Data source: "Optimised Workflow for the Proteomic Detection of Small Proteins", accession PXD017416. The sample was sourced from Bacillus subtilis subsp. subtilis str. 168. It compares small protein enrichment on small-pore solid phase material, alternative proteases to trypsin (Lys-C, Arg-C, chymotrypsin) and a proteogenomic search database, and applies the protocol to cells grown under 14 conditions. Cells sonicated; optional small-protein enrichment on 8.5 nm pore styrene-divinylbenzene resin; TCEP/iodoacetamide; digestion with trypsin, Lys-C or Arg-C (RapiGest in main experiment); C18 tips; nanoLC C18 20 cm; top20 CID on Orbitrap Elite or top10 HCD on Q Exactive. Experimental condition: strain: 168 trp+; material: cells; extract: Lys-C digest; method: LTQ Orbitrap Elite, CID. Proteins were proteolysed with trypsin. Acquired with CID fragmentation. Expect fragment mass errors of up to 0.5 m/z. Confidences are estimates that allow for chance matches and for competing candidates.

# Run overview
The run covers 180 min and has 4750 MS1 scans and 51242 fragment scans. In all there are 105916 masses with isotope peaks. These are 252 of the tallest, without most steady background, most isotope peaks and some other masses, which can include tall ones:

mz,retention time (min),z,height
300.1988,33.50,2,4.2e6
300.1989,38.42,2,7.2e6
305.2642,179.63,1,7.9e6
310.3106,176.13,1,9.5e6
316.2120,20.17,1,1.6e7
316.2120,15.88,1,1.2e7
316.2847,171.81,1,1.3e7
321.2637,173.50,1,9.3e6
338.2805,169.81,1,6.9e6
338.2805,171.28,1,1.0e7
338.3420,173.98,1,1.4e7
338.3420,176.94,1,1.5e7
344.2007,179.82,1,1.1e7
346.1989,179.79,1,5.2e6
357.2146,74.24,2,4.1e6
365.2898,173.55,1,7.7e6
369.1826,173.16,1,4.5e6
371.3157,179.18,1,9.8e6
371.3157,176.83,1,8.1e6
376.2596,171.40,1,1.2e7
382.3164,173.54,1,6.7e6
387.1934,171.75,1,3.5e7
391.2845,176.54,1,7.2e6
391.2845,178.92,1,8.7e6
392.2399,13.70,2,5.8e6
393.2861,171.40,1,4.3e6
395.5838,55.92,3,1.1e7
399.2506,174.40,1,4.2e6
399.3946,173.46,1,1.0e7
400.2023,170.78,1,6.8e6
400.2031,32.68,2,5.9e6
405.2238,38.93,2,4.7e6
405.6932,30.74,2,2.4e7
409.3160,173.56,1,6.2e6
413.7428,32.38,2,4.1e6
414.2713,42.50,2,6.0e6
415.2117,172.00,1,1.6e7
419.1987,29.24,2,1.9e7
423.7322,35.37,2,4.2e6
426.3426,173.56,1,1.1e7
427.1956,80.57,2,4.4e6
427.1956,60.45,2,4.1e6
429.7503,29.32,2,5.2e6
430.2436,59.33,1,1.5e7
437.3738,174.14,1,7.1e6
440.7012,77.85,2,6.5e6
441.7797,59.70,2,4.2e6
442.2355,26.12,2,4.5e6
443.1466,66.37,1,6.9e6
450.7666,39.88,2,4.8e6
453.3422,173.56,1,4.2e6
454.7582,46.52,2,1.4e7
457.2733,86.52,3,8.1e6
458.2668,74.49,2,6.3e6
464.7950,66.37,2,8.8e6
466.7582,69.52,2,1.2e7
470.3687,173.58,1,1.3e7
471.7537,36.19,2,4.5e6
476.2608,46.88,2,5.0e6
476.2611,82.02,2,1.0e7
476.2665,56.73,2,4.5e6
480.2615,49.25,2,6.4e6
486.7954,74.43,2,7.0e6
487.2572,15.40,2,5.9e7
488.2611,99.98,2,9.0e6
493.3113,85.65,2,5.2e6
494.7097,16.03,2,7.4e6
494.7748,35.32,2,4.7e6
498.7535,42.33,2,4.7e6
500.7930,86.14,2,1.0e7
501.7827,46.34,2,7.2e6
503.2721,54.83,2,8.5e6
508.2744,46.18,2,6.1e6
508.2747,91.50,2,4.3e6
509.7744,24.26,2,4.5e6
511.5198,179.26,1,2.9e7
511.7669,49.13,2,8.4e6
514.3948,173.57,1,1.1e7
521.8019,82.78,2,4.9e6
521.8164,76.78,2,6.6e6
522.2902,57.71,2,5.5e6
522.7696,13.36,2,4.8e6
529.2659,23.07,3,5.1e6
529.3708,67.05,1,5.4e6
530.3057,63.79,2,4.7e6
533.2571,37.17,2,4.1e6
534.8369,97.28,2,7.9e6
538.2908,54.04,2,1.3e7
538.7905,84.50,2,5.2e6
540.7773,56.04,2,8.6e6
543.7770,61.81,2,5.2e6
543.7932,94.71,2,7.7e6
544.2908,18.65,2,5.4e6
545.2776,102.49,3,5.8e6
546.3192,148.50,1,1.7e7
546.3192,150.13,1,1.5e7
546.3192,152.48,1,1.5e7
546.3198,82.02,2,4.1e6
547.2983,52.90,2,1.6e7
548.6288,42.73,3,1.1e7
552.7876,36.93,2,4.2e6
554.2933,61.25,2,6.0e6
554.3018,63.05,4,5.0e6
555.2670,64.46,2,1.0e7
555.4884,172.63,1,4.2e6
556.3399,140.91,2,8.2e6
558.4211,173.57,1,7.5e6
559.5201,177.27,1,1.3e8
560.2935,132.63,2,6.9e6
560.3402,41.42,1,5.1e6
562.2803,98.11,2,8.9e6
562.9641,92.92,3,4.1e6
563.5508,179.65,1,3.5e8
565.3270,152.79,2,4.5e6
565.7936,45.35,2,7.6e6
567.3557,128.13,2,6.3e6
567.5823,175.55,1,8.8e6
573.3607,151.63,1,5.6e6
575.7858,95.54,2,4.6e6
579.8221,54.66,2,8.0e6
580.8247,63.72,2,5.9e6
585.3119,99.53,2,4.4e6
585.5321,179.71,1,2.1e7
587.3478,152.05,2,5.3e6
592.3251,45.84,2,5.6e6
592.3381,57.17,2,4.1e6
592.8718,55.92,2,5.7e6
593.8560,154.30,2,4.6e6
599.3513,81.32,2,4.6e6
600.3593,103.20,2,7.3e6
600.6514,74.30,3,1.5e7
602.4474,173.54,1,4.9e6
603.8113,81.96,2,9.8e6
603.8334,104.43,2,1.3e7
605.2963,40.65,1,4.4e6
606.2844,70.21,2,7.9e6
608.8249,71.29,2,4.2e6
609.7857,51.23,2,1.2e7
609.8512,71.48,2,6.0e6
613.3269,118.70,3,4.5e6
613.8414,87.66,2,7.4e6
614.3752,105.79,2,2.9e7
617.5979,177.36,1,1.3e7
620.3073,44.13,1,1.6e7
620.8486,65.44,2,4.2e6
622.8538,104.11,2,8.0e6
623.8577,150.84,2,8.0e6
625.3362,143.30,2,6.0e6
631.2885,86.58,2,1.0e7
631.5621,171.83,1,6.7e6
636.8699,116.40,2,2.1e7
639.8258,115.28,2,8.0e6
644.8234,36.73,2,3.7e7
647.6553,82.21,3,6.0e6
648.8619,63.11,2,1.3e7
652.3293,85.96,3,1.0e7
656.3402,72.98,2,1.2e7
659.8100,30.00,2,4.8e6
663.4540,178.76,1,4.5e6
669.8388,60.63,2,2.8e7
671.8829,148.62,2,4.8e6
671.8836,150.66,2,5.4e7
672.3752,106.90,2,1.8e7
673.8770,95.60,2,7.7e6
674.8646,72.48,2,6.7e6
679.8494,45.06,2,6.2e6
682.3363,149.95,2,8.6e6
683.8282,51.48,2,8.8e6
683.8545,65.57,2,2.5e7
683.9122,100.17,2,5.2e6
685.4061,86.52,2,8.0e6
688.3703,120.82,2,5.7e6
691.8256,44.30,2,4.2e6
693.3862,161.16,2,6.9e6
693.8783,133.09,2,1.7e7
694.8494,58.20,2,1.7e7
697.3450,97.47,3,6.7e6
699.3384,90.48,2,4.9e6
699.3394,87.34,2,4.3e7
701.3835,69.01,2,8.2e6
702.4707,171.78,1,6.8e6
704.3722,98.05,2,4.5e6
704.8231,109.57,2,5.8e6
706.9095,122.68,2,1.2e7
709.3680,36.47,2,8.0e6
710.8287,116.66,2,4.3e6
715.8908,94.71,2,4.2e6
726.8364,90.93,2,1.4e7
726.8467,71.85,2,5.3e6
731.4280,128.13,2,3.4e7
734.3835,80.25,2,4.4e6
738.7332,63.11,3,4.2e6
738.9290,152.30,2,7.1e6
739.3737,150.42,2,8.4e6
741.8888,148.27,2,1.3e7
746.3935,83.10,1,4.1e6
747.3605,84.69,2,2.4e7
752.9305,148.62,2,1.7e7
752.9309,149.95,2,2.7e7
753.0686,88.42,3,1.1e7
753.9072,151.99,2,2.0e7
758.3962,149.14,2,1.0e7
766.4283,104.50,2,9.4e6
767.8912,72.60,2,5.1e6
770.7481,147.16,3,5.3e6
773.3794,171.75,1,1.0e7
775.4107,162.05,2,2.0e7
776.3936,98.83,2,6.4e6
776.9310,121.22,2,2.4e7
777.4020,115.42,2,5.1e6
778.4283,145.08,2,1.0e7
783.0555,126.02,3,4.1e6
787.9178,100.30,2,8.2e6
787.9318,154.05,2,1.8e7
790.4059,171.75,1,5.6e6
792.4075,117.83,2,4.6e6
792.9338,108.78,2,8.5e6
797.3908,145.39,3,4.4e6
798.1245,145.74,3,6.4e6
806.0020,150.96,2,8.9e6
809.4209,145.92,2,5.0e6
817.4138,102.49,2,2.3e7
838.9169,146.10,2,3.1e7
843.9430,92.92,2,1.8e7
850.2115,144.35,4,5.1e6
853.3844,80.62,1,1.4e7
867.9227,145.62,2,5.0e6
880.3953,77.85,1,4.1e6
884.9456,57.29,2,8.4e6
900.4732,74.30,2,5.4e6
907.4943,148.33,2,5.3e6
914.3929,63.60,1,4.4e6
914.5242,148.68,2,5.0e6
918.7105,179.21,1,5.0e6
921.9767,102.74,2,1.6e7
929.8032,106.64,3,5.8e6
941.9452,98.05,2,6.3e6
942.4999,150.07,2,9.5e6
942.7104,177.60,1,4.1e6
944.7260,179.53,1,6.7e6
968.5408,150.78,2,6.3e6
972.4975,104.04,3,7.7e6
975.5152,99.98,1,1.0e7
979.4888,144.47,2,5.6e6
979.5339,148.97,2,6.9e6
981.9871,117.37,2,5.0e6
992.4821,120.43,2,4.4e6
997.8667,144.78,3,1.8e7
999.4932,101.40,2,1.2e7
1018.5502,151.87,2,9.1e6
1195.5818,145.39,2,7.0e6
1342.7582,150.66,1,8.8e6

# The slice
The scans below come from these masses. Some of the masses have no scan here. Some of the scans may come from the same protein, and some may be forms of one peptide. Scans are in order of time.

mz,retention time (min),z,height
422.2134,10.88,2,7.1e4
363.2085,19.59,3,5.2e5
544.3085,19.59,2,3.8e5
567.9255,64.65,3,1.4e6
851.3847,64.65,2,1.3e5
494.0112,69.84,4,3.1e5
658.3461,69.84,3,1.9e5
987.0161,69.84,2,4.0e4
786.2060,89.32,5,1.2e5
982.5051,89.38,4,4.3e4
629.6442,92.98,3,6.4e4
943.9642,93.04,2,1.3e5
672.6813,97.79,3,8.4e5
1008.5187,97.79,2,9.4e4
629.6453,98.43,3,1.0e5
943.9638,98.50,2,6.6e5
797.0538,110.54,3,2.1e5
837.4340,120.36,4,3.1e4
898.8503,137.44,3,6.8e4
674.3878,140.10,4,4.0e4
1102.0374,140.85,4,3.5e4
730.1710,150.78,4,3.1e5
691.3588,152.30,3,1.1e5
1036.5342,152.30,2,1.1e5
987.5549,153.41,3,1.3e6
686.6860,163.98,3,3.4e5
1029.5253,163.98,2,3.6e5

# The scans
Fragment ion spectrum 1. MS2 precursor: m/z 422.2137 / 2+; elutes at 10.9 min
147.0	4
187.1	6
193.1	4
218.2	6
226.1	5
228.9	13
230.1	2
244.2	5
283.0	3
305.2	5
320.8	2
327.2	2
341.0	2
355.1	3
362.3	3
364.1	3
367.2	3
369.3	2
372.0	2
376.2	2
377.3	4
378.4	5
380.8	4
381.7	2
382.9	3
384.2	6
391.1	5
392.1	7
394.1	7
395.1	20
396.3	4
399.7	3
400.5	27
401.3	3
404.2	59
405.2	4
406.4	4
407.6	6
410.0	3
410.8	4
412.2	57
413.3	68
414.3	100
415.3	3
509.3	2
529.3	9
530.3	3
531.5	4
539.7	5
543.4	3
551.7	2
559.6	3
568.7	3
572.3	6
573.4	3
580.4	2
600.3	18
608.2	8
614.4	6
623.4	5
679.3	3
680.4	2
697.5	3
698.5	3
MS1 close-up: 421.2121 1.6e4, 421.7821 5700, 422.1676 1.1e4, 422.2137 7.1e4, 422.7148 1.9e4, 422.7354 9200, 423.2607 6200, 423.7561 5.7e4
Best match: ENGEPVAK
Est. probability: 80%
From: 2,3-bisphosphoglycerate-independent phosphoglycerate mutase (gpmI, P39773), if the peptide is right
Peak annotations:
147.0: y1
218.2: y2
226.1: b2-H2O
244.2: b2
283.0: b3-H2O
412.2: b4-H2O
413.3: precursor-H2O++
414.3: y4
415.3: y4 isotope
543.4: y5
600.3: y6
679.3: b7-H2O

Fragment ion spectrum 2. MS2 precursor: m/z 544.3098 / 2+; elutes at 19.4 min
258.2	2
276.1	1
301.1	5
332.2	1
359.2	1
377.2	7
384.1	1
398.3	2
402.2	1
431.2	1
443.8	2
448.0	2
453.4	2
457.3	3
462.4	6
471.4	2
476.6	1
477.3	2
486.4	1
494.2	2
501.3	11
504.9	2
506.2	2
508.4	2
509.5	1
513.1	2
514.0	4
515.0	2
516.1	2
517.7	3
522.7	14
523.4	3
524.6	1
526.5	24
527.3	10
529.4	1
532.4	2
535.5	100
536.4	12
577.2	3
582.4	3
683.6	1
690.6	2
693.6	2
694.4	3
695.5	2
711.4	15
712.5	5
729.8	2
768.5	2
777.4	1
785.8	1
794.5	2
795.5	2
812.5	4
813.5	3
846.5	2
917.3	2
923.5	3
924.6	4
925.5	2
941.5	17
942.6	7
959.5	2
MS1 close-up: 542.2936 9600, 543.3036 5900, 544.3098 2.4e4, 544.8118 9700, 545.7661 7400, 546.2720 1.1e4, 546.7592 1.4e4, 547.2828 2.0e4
Best match: QLRIAETEK
Est. probability: 99%
From: 2,3-bisphosphoglycerate-independent phosphoglycerate mutase (gpmI, P39773)
Peak annotations:
258.2: y2-H2O
377.2: y3
398.3: b3
535.5: precursor-H2O++
577.2: y5
582.4: b5
694.4: b6-NH3
695.5: b6-NH3 isotope
711.4: b6
712.5: b6 isotope
812.5: b7
813.5: b7 isotope
923.5: b8-H2O
924.6: b8-NH3
925.5: b8-NH3 isotope
941.5: b8

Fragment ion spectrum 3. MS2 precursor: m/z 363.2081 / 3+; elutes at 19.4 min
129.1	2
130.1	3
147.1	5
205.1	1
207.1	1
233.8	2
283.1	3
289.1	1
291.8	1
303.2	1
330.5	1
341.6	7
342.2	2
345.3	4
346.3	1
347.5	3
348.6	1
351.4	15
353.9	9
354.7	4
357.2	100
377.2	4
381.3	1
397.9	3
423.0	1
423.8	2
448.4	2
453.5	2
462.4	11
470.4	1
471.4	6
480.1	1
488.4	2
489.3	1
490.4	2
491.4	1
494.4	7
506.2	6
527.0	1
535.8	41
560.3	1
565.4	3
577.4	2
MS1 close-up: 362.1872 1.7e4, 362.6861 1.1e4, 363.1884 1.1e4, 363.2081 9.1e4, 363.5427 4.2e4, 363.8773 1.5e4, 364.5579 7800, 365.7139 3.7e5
Best match: QLRIAETEK
Est. probability: 99%
From: 2,3-bisphosphoglycerate-independent phosphoglycerate mutase (gpmI, P39773)
Peak annotations:
129.1: y1-H2O
147.1: y1
357.2: precursor-H2O+++
377.2: y3
423.8: y7++
462.4: b8-H2O++
506.2: y4

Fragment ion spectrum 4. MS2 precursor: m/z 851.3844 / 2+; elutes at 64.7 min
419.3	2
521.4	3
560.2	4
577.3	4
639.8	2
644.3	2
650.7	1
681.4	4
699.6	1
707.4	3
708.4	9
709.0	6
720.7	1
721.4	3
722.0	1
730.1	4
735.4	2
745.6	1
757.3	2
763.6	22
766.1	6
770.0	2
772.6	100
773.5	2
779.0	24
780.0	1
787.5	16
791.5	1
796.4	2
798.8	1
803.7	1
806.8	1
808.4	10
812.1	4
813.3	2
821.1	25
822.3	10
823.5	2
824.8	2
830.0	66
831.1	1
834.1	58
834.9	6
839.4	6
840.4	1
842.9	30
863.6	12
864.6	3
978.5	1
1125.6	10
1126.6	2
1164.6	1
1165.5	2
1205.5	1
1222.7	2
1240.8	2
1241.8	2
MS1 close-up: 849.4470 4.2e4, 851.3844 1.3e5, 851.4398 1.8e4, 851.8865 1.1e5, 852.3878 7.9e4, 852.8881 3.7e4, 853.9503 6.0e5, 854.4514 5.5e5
Best match: (carb)-DFRDFDRGENYPK
Est. probability: 85%
From: 2,3-bisphosphoglycerate-independent phosphoglycerate mutase (gpmI, P39773)
Peak annotations:
521.4: y4
560.2: b4-NH3
577.3: b4
763.6: y12-H2O++
772.6: y12++
839.4: b6
840.4: b6 isotope
863.6: y7
864.6: y7 isotope
1125.6: y9
1126.6: y9 isotope
1222.7: y10-H2O

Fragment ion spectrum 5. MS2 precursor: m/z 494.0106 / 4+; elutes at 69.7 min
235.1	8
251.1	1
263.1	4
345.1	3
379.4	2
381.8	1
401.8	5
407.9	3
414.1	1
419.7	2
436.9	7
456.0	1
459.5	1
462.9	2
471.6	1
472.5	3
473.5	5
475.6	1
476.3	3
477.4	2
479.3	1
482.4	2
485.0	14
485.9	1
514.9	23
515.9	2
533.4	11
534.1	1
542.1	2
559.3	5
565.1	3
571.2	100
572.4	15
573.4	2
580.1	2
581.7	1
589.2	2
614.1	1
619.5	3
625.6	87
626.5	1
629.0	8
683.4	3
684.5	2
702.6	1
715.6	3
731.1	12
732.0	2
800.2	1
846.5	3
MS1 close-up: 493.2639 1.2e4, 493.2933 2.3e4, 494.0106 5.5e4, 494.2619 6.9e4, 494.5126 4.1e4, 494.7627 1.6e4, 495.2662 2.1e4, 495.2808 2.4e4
Best match: VYIHGFLDGRDVGPQTAK
Est. probability: 99%
From: 2,3-bisphosphoglycerate-independent phosphoglycerate mutase (gpmI, P39773)
Peak annotations:
235.1: a2
263.1: b2
473.5: b8++
514.9: y10++
533.4: y15+++
571.2: y16+++
625.6: y17+++
629.0: y12++
683.4: y7-NH3
715.6: b13++
731.1: y14++

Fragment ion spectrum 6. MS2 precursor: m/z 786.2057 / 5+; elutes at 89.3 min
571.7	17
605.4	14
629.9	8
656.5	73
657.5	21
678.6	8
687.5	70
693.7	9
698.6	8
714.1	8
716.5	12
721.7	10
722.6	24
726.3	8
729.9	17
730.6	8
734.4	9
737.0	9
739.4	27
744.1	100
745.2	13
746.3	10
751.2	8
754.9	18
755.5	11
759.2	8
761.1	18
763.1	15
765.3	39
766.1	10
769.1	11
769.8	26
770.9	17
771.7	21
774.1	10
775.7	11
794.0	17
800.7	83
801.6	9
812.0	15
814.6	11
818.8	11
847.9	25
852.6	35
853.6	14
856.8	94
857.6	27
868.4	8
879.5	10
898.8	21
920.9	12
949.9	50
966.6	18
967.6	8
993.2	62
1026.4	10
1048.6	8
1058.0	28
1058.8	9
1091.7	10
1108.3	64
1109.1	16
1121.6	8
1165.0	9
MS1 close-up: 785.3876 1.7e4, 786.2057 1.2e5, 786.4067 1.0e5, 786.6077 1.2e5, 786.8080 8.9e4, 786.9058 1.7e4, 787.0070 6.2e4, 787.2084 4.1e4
Best match: (carb)-GGHAIITADHGNADILITESGEPHTAHTTNPVPVIVTK
Est. probability: 30%
From: 2,3-bisphosphoglycerate-independent phosphoglycerate mutase (gpmI, P39773), if the peptide is right
Peak annotations:
629.9: b13++
656.5: y6
657.5: y6 isotope
678.6: b14-H2O++
687.5: b14++
744.1: b15++
755.5: y7
800.7: b16++
852.6: y8
853.6: y8 isotope
856.8: y16++ or b17++
879.5: b9
949.9: y18++
966.6: y9
967.6: y9 isotope
993.2: y19++
1108.3: y21++

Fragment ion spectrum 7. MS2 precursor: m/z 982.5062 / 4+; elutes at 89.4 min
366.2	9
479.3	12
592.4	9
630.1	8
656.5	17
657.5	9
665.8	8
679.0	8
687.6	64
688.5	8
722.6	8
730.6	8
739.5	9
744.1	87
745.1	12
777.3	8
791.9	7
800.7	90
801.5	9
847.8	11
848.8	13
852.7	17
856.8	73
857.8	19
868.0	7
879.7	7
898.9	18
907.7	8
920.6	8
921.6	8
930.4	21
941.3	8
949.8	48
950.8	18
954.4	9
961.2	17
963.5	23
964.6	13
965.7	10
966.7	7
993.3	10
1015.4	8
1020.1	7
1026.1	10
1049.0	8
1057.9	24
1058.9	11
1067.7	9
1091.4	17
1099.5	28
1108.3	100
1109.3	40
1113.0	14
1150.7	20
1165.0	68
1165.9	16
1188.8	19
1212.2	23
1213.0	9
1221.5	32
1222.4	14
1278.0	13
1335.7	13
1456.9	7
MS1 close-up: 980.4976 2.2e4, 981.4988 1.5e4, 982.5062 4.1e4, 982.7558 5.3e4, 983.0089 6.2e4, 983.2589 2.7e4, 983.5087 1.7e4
Best match: (carb)-GGHAIITADHGNADILITESGEPHTAHTTNPVPVIVTK
Est. probability: 75%
From: 2,3-bisphosphoglycerate-independent phosphoglycerate mutase (gpmI, P39773), if the peptide is right
Peak annotations:
366.2: b4
479.3: b5
592.4: b6
630.1: b13++
656.5: y6
657.5: y6 isotope
687.6: b14++
744.1: b15++
800.7: b16++
852.7: y8
856.8: b17++ or y16++
879.7: b9
907.7: b18++
920.6: b27+++
949.8: y18++
954.4: b28+++
993.3: y19++
1015.4: b20++
1026.1: b30+++
1057.9: y20++
1067.7: y10
1091.4: b32+++
1108.3: y21++
1165.0: y22++
1221.5: y23++
1278.0: y24++

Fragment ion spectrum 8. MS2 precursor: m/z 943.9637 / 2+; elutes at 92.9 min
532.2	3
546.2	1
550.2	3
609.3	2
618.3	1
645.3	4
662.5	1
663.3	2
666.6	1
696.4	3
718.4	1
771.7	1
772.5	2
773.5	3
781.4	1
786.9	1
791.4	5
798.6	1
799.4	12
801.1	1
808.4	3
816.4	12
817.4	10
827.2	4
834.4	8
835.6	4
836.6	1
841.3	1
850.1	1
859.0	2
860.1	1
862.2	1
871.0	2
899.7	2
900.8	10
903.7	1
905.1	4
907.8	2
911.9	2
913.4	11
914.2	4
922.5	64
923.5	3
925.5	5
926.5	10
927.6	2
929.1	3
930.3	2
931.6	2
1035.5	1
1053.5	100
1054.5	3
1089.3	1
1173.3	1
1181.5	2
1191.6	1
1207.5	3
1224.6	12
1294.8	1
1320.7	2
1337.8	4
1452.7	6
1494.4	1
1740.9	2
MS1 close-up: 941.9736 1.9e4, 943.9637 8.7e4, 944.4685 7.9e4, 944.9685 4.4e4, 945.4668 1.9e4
Best match: VATYDLK(carb)PEMSAYEVK
Est. probability: 90%
From: 2,3-bisphosphoglycerate-independent phosphoglycerate mutase (gpmI, P39773)
Peak annotations:
532.2: b5-H2O
550.2: b5
609.3: y5
645.3: b6-H2O
663.3: b6
696.4: y6
799.4: y13-H2O++
808.4: y13++
816.4: b7-H2O
834.4: b7
913.4: b8-H2O
1053.5: y9
1054.5: y9 isotope
1207.5: y10-NH3
1224.6: y10
1337.8: y11
1452.7: y12

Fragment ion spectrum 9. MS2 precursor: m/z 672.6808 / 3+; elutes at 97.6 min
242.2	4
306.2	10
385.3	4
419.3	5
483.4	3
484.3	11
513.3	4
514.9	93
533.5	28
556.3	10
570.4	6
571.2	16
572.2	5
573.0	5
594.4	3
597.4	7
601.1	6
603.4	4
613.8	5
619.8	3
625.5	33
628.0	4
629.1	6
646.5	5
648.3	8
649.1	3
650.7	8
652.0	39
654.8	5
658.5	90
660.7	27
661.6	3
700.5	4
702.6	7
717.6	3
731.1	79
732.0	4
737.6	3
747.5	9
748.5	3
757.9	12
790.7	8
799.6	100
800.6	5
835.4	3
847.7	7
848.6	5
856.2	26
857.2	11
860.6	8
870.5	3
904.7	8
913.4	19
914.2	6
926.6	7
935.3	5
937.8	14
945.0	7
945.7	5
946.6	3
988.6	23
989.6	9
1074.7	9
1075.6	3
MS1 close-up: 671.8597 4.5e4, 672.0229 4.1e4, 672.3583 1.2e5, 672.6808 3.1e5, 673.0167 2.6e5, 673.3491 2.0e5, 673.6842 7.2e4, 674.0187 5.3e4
Relative to scan 5, this peptide measures about 43.01 Da heavier. Recurring here: that scan's y10++, y12++, y14++, y15+++, y16+++ and y17+++. Moved by the same mass: that scan's b2 to 306.2.
Best match: (carb)-VYIHGFLDGRDVGPQTAK
Est. probability: 90%
From: 2,3-bisphosphoglycerate-independent phosphoglycerate mutase (gpmI, P39773)
Peak annotations:
306.2: b2
419.3: b3
514.9: y10++
533.5: y15+++
556.3: b4
571.2: y16+++
625.5: y17+++
629.1: y12++
658.5: b11++
700.5: y7
702.6: y13++
731.1: y14++
799.6: y15++
856.2: y16++
937.8: y17++
988.6: b8
989.6: b8 isotope

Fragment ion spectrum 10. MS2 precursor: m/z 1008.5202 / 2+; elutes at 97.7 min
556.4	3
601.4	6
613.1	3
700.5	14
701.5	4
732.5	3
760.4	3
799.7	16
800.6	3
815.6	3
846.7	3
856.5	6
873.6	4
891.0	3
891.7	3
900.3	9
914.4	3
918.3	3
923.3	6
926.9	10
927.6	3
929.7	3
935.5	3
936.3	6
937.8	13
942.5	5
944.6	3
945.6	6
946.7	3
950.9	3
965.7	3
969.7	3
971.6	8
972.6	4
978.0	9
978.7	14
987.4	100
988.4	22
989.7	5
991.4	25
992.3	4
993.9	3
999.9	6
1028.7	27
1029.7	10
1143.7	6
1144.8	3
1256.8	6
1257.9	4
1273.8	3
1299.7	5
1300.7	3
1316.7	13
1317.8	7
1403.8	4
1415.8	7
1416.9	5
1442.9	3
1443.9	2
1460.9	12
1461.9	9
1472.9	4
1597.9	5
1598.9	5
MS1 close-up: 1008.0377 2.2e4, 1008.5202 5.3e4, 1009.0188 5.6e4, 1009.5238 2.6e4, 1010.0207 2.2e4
Same neutral mass as scan 9, at another charge and at about the same time. Recurring here: that scan's b4, y7, y15++ and y17++.
Best match: (carb)-VYIHGFLDGRDVGPQTAK
Est. probability: 85%
From: 2,3-bisphosphoglycerate-independent phosphoglycerate mutase (gpmI, P39773)
Peak annotations:
556.4: b4
601.4: y6
700.5: y7
701.5: y7 isotope
732.5: a6
760.4: b6
799.7: y15++
815.6: y8
873.6: b7
900.3: b16++
937.8: y17++
1028.7: y10
1029.7: y10 isotope
1143.7: y11
1144.8: y11 isotope
1256.8: y12
1257.9: y12 isotope
1299.7: b11-NH3
1300.7: b11-NH3 isotope
1316.7: b11
1317.8: b11 isotope
1403.8: y13
1415.8: b12
1416.9: b12 isotope
1442.9: y14-H2O
1443.9: y14-H2O isotope
1460.9: y14
1461.9: y14 isotope
1472.9: b13
1597.9: y15
1598.9: y15 isotope

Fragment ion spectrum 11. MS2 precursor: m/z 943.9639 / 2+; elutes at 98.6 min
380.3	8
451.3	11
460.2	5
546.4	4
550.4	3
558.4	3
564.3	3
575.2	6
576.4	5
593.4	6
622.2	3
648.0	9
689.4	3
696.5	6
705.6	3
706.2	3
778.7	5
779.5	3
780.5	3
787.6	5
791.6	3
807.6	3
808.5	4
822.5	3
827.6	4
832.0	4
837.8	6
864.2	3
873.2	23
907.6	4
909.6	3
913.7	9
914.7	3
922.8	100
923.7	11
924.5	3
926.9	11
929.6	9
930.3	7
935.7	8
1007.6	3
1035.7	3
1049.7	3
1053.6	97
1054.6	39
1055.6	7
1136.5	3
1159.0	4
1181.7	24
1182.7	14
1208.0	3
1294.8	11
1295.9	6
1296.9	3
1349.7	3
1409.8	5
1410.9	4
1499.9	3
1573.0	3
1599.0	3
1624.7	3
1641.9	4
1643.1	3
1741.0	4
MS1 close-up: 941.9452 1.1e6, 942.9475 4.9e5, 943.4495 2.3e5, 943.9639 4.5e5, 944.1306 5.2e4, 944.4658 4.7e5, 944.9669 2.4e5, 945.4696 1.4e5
Best match: (carb)-VATYDLKPEMSAYEVK
Est. probability: 85%
From: 2,3-bisphosphoglycerate-independent phosphoglycerate mutase (gpmI, P39773)
Peak annotations:
460.2: b4-H2O
593.4: b5
648.0: y11++
689.4: b6-NH3
696.5: y6
705.6: y12++
827.6: y7
873.2: y15++
913.7: b8-H2O
1035.7: y9-H2O
1053.6: y9
1054.6: y9 isotope
1181.7: y10
1182.7: y10 isotope
1294.8: y11
1295.9: y11 isotope
1349.7: b12
1409.8: y12
1410.9: y12 isotope
1573.0: y13
1641.9: b14
1643.1: b14 isotope
1741.0: b15

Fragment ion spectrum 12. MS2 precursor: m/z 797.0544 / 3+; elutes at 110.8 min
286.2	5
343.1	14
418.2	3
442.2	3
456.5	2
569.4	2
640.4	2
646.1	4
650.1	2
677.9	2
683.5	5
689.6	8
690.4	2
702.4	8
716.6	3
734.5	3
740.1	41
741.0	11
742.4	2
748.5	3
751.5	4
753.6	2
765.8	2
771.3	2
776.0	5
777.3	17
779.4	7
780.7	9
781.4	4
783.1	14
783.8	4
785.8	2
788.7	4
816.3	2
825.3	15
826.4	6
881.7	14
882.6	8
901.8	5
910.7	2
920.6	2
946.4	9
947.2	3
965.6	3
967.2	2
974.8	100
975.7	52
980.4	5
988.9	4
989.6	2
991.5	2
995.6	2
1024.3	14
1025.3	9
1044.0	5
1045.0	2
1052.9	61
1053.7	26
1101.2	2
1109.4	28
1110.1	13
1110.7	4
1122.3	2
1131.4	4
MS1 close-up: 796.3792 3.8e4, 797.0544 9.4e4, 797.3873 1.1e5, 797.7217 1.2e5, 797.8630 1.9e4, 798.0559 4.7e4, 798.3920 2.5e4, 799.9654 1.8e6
Best match: (carb)-EIGVGEIASISGRYYSMDRDK
Est. probability: 85%
From: 2,3-bisphosphoglycerate-independent phosphoglycerate mutase (gpmI, P39773)
Peak annotations:
286.2: b2
343.1: b3
418.2: y3
442.2: b4
689.6: y11++
702.4: y19+++
740.1: y20+++
751.5: y6
780.7: y13-H2O++
825.3: y14++
881.7: y15++
946.4: y16++
974.8: y17++
1024.3: y18++
1052.9: y19++
1109.4: y20++

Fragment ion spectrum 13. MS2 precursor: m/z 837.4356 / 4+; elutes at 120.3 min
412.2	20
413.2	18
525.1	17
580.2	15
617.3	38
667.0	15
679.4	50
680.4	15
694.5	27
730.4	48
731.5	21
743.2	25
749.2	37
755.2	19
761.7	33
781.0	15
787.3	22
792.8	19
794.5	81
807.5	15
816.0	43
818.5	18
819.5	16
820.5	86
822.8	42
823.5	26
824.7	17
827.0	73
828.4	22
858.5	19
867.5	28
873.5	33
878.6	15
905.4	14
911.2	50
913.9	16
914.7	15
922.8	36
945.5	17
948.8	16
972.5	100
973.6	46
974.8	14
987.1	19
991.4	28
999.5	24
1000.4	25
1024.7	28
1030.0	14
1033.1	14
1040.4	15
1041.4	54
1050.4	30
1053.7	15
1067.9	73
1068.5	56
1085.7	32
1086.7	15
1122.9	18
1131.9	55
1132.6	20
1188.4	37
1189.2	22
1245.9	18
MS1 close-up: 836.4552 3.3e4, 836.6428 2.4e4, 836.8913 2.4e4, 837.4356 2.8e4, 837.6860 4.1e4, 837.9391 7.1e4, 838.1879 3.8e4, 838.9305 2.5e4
Best match: VYIHGFLDGRDVGPQTAK(carb)TYINQLNDQIK
Est. probability: 85%
From: 2,3-bisphosphoglycerate-independent phosphoglycerate mutase (gpmI, P39773)
Peak annotations:
617.3: y5
730.4: y6
731.5: y6 isotope
828.4: b15++
858.5: y7
873.5: b23+++
878.6: b16++
911.2: y15++
913.9: b17++
945.5: b8
972.5: y8
973.6: y8 isotope
991.4: y26+++ or b18-NH3++
999.5: b18++
1030.0: b27+++
1050.4: b19++
1067.9: b28+++
1085.7: y9
1086.7: y9 isotope
1131.9: b20++
1188.4: b21++

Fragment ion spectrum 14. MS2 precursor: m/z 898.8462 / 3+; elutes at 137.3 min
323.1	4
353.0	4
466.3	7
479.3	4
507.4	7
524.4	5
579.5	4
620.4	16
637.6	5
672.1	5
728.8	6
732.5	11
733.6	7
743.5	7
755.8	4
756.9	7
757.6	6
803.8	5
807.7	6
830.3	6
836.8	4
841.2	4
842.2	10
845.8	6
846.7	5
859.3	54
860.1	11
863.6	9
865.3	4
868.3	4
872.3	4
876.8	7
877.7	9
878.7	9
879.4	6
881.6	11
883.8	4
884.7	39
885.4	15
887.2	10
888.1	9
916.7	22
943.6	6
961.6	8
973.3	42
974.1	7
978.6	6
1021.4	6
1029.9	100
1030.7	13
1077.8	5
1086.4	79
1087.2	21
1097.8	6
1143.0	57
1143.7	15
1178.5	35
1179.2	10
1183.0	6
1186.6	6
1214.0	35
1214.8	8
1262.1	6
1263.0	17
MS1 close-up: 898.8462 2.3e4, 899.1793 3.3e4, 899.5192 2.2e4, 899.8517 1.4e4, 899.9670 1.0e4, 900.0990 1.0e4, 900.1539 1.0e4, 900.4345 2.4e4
Best match: K(carb)PAALIILDGFGLRNETVGNAVALAK
Est. probability: 55%
Next best: (carb)-KPAALIILDGFGLRNETVGNAVALAK - 35%
Localization is not certain.
From: 2,3-bisphosphoglycerate-independent phosphoglycerate mutase (gpmI, P39773)
Peak annotations (best match):
323.1: b3-NH3
524.4: b5
620.4: b6-NH3 or b12++
637.6: b6
672.1: y13++
732.5: b7-H2O or b21+++
743.5: y8
756.9: y15++
842.2: y25+++ or y9
859.3: y17++
863.6: b8
876.8: b16++
916.7: y18++
943.6: y10
961.6: b9-NH3
973.3: y19++
978.6: b9
1029.9: y20++
1086.4: y21++
1097.8: b21++
1143.0: y22++
1178.5: y23++
1186.6: y12
1214.0: y24++
1262.1: y25++

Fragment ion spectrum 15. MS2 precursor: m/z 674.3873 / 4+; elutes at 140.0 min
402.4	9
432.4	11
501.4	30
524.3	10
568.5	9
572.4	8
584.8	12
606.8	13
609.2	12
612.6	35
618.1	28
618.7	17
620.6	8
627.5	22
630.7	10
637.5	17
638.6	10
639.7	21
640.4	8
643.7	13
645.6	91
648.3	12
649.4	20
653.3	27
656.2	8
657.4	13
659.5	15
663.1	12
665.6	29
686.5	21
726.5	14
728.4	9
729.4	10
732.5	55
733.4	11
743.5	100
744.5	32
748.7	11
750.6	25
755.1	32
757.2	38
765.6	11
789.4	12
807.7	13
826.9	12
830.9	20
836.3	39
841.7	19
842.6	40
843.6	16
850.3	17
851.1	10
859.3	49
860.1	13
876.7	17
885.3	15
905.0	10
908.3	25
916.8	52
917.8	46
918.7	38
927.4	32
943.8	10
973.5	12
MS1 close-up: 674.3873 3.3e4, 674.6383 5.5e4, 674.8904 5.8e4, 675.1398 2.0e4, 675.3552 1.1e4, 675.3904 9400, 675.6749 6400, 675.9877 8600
Best match: (carb)-KPAALIILDGFGLRNETVGNAVALAK
Est. probability: 45%
Next best: K(carb)PAALIILDGFGLRNETVGNAVALAK - 35%
Localization is not certain.
From: 2,3-bisphosphoglycerate-independent phosphoglycerate mutase (gpmI, P39773), if the peptide is right
Peak annotations (best match):
402.4: y4
432.4: b8++
501.4: y5
524.3: b5
572.4: y6
637.5: b6
686.5: y7
728.4: y14++
732.5: b7-H2O or b21+++
743.5: y8
744.5: y8 isotope
750.6: b7
755.1: b14++
757.2: y15++
842.6: y9
843.6: y9 isotope
859.3: y17++
876.7: b16++
916.8: y18++
927.4: b17++

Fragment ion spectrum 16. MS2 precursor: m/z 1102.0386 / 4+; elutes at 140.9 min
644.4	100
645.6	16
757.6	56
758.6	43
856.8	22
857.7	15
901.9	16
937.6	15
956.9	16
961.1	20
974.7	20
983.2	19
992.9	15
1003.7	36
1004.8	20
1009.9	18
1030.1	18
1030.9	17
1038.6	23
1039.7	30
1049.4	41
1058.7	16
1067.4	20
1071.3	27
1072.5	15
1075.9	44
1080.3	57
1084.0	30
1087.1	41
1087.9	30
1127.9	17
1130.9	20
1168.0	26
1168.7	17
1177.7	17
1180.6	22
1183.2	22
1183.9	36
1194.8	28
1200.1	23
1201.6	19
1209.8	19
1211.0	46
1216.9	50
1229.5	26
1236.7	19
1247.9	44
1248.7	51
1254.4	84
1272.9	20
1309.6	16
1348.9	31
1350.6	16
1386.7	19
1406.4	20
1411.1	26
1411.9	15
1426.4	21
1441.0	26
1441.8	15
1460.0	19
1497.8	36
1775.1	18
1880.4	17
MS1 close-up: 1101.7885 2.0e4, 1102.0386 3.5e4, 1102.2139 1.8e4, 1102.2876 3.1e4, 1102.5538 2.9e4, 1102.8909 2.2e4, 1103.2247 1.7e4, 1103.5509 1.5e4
Best match: AYRAMAYGEGPSYRSALDVVDDSYANGIYDEFVIPSVITK with an M+2 precursor
Est. probability: 85%
Next best: AYRAMAYGEGPSYRSALDVVDDSYAN(deam)GIYDEFVIPSVITK with an M+1 precursor - 5%
Deamidation and a 13C precursor both add about 1 Da.
From: 2,3-bisphosphoglycerate-independent phosphoglycerate mutase (gpmI, P39773)
Peak annotations (best match):
644.4: y6
645.6: y6 isotope
757.6: y7
856.8: y8
857.7: y8 isotope
961.1: b27+++
1003.7: y9
1004.8: y9 isotope
1030.1: b19++
1194.8: b22++
1236.7: b12-H2O
1247.9: y11
1254.4: b12 or b34+++
1441.0: b27++
1880.4: b34++

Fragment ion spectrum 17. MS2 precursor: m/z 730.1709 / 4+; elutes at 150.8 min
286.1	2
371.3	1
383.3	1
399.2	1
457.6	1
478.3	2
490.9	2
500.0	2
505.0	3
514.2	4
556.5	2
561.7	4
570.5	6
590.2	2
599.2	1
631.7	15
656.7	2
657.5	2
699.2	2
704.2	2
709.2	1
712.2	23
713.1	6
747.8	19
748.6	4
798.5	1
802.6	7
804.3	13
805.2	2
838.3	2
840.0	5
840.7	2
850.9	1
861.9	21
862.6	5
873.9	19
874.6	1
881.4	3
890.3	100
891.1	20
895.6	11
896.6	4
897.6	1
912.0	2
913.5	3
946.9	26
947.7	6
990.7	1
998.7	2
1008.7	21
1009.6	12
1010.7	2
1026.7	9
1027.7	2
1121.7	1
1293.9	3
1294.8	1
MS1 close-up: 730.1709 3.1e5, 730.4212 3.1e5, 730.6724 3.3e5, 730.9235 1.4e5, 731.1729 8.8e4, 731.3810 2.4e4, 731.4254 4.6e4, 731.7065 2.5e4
Best match: EGITLREGGILGDLAPTLLDLLGVEKPK
Est. probability: 90%
From: 2,3-bisphosphoglycerate-independent phosphoglycerate mutase (gpmI, P39773)
Peak annotations:
500.0: y9++
556.5: y10++
570.5: b11++
631.7: y18+++
712.2: y13++
747.8: y14++
804.3: y15++
840.0: y24+++
861.9: y16++
873.9: y25+++
890.3: y17++
913.5: b9
946.9: y18++
998.7: y9
1008.7: b10-H2O
1009.6: b10-H2O isotope
1026.7: b10
1027.7: b10 isotope

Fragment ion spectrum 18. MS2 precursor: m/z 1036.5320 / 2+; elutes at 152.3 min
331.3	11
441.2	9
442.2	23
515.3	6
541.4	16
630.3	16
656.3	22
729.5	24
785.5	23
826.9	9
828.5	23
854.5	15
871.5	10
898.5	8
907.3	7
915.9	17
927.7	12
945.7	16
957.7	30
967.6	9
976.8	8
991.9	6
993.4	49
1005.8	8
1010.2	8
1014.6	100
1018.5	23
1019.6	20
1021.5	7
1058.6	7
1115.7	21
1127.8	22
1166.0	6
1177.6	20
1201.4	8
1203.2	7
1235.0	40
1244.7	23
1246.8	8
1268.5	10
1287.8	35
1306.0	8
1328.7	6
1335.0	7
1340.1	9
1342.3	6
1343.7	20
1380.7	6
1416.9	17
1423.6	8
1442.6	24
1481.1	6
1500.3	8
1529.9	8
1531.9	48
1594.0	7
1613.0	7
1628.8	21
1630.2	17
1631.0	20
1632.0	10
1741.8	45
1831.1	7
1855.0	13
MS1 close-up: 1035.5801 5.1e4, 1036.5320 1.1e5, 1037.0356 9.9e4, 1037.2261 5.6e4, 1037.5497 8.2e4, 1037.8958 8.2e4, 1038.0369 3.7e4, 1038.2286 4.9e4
Best match: (cam)-AIEAVDEC(cam)LGEVVDAILAK
Est. probability: 75%
From: 2,3-bisphosphoglycerate-independent phosphoglycerate mutase (gpmI, P39773), if the peptide is right
Peak annotations:
331.3: y3
442.2: b4
515.3: y5
541.4: b5
630.3: y6
656.3: b6
729.5: y7
785.5: b7
828.5: y8
915.9: y17++
945.7: b8
957.7: y9
1014.6: y10
1058.6: b9
1115.7: b10
1127.8: y11
1244.7: b11
1287.8: y12
1343.7: b12
1416.9: y13
1442.6: b13
1529.9: a14
1531.9: y14
1613.0: y15-H2O
1628.8: b15
1631.0: y15
1632.0: y15 isotope
1741.8: b16
1831.1: y17
1855.0: b17

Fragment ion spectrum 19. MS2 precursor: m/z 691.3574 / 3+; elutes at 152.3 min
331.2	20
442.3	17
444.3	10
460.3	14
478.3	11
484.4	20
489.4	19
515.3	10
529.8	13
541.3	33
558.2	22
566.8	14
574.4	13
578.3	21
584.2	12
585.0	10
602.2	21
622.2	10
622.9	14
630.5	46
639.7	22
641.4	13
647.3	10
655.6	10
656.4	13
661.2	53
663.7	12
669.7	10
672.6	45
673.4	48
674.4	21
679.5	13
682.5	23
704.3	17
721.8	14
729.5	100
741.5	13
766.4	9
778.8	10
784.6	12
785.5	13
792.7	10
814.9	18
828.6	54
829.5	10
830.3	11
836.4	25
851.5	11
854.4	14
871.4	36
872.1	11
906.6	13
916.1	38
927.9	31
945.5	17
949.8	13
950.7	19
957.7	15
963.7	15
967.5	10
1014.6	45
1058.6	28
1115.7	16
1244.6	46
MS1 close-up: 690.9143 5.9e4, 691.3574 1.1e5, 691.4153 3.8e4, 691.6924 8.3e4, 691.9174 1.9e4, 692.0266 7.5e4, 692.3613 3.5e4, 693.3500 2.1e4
Best match: (cam)-AIEAVDEC(cam)LGEVVDAILAK
Est. probability: 65%
From: 2,3-bisphosphoglycerate-independent phosphoglycerate mutase (gpmI, P39773), if the peptide is right
Peak annotations:
331.2: y3
442.3: b4
444.3: y4
515.3: y5
529.8: b9++
541.3: b5
622.9: b11++
630.5: y6
656.4: b6
672.6: b12++
721.8: b13++
729.5: y7
766.4: y14++
785.5: b7
814.9: b15++
828.6: y8
829.5: y8 isotope
851.5: y16++
871.4: b16++
916.1: y17++
927.9: b17++
945.5: b8
957.7: y9
963.7: b18++ or y18-H2O++
1014.6: y10
1058.6: b9
1115.7: b10
1244.6: b11

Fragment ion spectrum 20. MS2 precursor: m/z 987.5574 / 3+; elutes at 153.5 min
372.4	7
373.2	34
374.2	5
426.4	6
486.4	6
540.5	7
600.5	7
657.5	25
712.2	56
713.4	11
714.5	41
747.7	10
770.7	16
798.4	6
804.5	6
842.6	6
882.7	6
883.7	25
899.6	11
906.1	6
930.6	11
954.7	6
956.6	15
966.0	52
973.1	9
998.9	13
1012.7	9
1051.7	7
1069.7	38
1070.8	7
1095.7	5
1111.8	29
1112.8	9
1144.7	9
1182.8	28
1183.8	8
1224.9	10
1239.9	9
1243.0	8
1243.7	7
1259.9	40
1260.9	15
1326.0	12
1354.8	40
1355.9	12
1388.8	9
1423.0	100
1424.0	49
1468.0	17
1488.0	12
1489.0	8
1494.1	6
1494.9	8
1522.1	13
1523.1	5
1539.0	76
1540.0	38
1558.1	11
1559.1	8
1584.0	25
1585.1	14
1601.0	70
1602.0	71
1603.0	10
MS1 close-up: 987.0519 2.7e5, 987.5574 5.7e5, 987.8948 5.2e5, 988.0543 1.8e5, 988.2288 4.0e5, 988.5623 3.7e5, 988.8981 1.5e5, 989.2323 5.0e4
Against scan 17, the neutral mass is about 43.00 Da heavier. The peaks in common include scan 17's y9, y13++ and y14++. Shifted by that mass: that scan's b9 to 956.6, b10 to 1069.7.
Best match: (carb)-EGITLREGGILGDLAPTLLDLLGVEKPK
Est. probability: 60%
From: 2,3-bisphosphoglycerate-independent phosphoglycerate mutase (gpmI, P39773), if the peptide is right
Peak annotations:
372.4: y3
426.4: b4-H2O
600.5: y5
657.5: y6
712.2: y13++
747.7: y14++
770.7: y7
842.6: b7
882.7: b8-NH3
883.7: y8
899.6: b8
930.6: y27+++
956.6: b9
973.1: b19-H2O++
998.9: y9
1069.7: b10
1070.8: b10 isotope
1111.8: y10
1112.8: y10 isotope
1182.8: b11
1183.8: b11 isotope
1224.9: y11
1239.9: b12
1326.0: y12
1354.8: b13
1355.9: b13 isotope
1423.0: y13
1424.0: y13 isotope
1468.0: b14
1494.1: y14
1539.0: b15
1540.0: b15 isotope

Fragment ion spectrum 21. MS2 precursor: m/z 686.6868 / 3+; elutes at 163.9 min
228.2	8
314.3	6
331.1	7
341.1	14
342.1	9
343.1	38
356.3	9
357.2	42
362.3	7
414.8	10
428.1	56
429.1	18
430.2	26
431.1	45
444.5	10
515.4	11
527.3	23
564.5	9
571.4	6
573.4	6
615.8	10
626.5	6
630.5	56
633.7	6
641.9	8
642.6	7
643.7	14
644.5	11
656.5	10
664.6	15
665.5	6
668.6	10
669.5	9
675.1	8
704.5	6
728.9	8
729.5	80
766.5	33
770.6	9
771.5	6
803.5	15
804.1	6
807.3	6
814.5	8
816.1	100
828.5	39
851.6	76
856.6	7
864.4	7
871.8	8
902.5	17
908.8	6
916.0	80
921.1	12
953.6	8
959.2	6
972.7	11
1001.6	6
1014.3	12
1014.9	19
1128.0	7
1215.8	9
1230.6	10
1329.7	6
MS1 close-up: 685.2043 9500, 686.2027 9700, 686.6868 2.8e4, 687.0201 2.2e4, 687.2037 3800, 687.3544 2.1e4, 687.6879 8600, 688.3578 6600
Best match: (carb)-AIEAVDEC(cam)LGEVVDAILAK
Est. probability: 90%
From: 2,3-bisphosphoglycerate-independent phosphoglycerate mutase (gpmI, P39773)
Peak annotations:
228.2: b2
314.3: y3-NH3
331.1: y3
357.2: b3
414.8: y8++
428.1: b4
429.1: b4 isotope
444.5: y4
515.4: y5
527.3: b5
564.5: y11++
615.8: b11++
630.5: y6
644.5: y12++
656.5: b12-H2O++
729.5: y7
766.5: y14++
816.1: y15++
828.5: y8
851.6: y16++
864.4: b16++
916.0: y17++
921.1: b17++
972.7: y18++
1230.6: b11
1329.7: b12

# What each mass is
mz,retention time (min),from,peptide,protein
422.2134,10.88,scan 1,ENGEPVAK (uncertain),"gpmI, if the peptide is right"
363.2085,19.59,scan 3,QLRIAETEK,gpmI
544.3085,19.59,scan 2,QLRIAETEK,gpmI
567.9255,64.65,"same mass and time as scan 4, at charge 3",(carb)-DFRDFDRGENYPK,gpmI
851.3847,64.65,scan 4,(carb)-DFRDFDRGENYPK,gpmI
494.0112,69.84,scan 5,VYIHGFLDGRDVGPQTAK,gpmI
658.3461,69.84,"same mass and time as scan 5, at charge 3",VYIHGFLDGRDVGPQTAK,gpmI
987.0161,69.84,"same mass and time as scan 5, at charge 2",VYIHGFLDGRDVGPQTAK,gpmI
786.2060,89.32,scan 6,(carb)-GGHAIITADHGNADILITESGEPHTAHTTNPVPVIVTK (only a guess),"gpmI, if the peptide is right"
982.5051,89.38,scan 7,(carb)-GGHAIITADHGNADILITESGEPHTAHTTNPVPVIVTK (uncertain),"gpmI, if the peptide is right"
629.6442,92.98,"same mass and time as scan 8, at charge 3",VATYDLK(carb)PEMSAYEVK,gpmI
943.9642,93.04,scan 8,VATYDLK(carb)PEMSAYEVK,gpmI
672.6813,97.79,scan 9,(carb)-VYIHGFLDGRDVGPQTAK,gpmI
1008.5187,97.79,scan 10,(carb)-VYIHGFLDGRDVGPQTAK,gpmI
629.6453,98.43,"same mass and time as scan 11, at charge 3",(carb)-VATYDLKPEMSAYEVK,gpmI
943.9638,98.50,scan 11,(carb)-VATYDLKPEMSAYEVK,gpmI
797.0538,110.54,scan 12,(carb)-EIGVGEIASISGRYYSMDRDK,gpmI
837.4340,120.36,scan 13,VYIHGFLDGRDVGPQTAK(carb)TYINQLNDQIK,gpmI
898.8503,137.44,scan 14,K(carb)PAALIILDGFGLRNETVGNAVALAK (site uncertain),gpmI
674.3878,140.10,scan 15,(carb)-KPAALIILDGFGLRNETVGNAVALAK (only a guess),"gpmI, if the peptide is right"
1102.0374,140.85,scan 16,AYRAMAYGEGPSYRSALDVVDDSYANGIYDEFVIPSVITK with an M+2 precursor,gpmI
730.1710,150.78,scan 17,EGITLREGGILGDLAPTLLDLLGVEKPK,gpmI
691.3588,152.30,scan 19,(cam)-AIEAVDEC(cam)LGEVVDAILAK (uncertain),"gpmI, if the peptide is right"
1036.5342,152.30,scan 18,(cam)-AIEAVDEC(cam)LGEVVDAILAK (uncertain),"gpmI, if the peptide is right"
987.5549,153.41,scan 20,(carb)-EGITLREGGILGDLAPTLLDLLGVEKPK (uncertain),"gpmI, if the peptide is right"
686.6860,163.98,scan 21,(carb)-AIEAVDEC(cam)LGEVVDAILAK,gpmI
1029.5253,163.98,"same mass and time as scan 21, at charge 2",(carb)-AIEAVDEC(cam)LGEVVDAILAK,gpmI

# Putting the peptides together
- Scans 2, 3, 4, 5, 8, 9, 10, 11, 12, 13, 14, 16, 17 and 21: 10 peptides of 2,3-bisphosphoglycerate-independent phosphoglycerate mutase (gpmI, P39773). These scans cover residues 4-29, 144-193, 201-240, 276-288, 328-336, 365-380, 417-435 and 474-501 of its 511 residues. Scans 1, 6, 7, 15, 18, 19 and 20 may belong here too.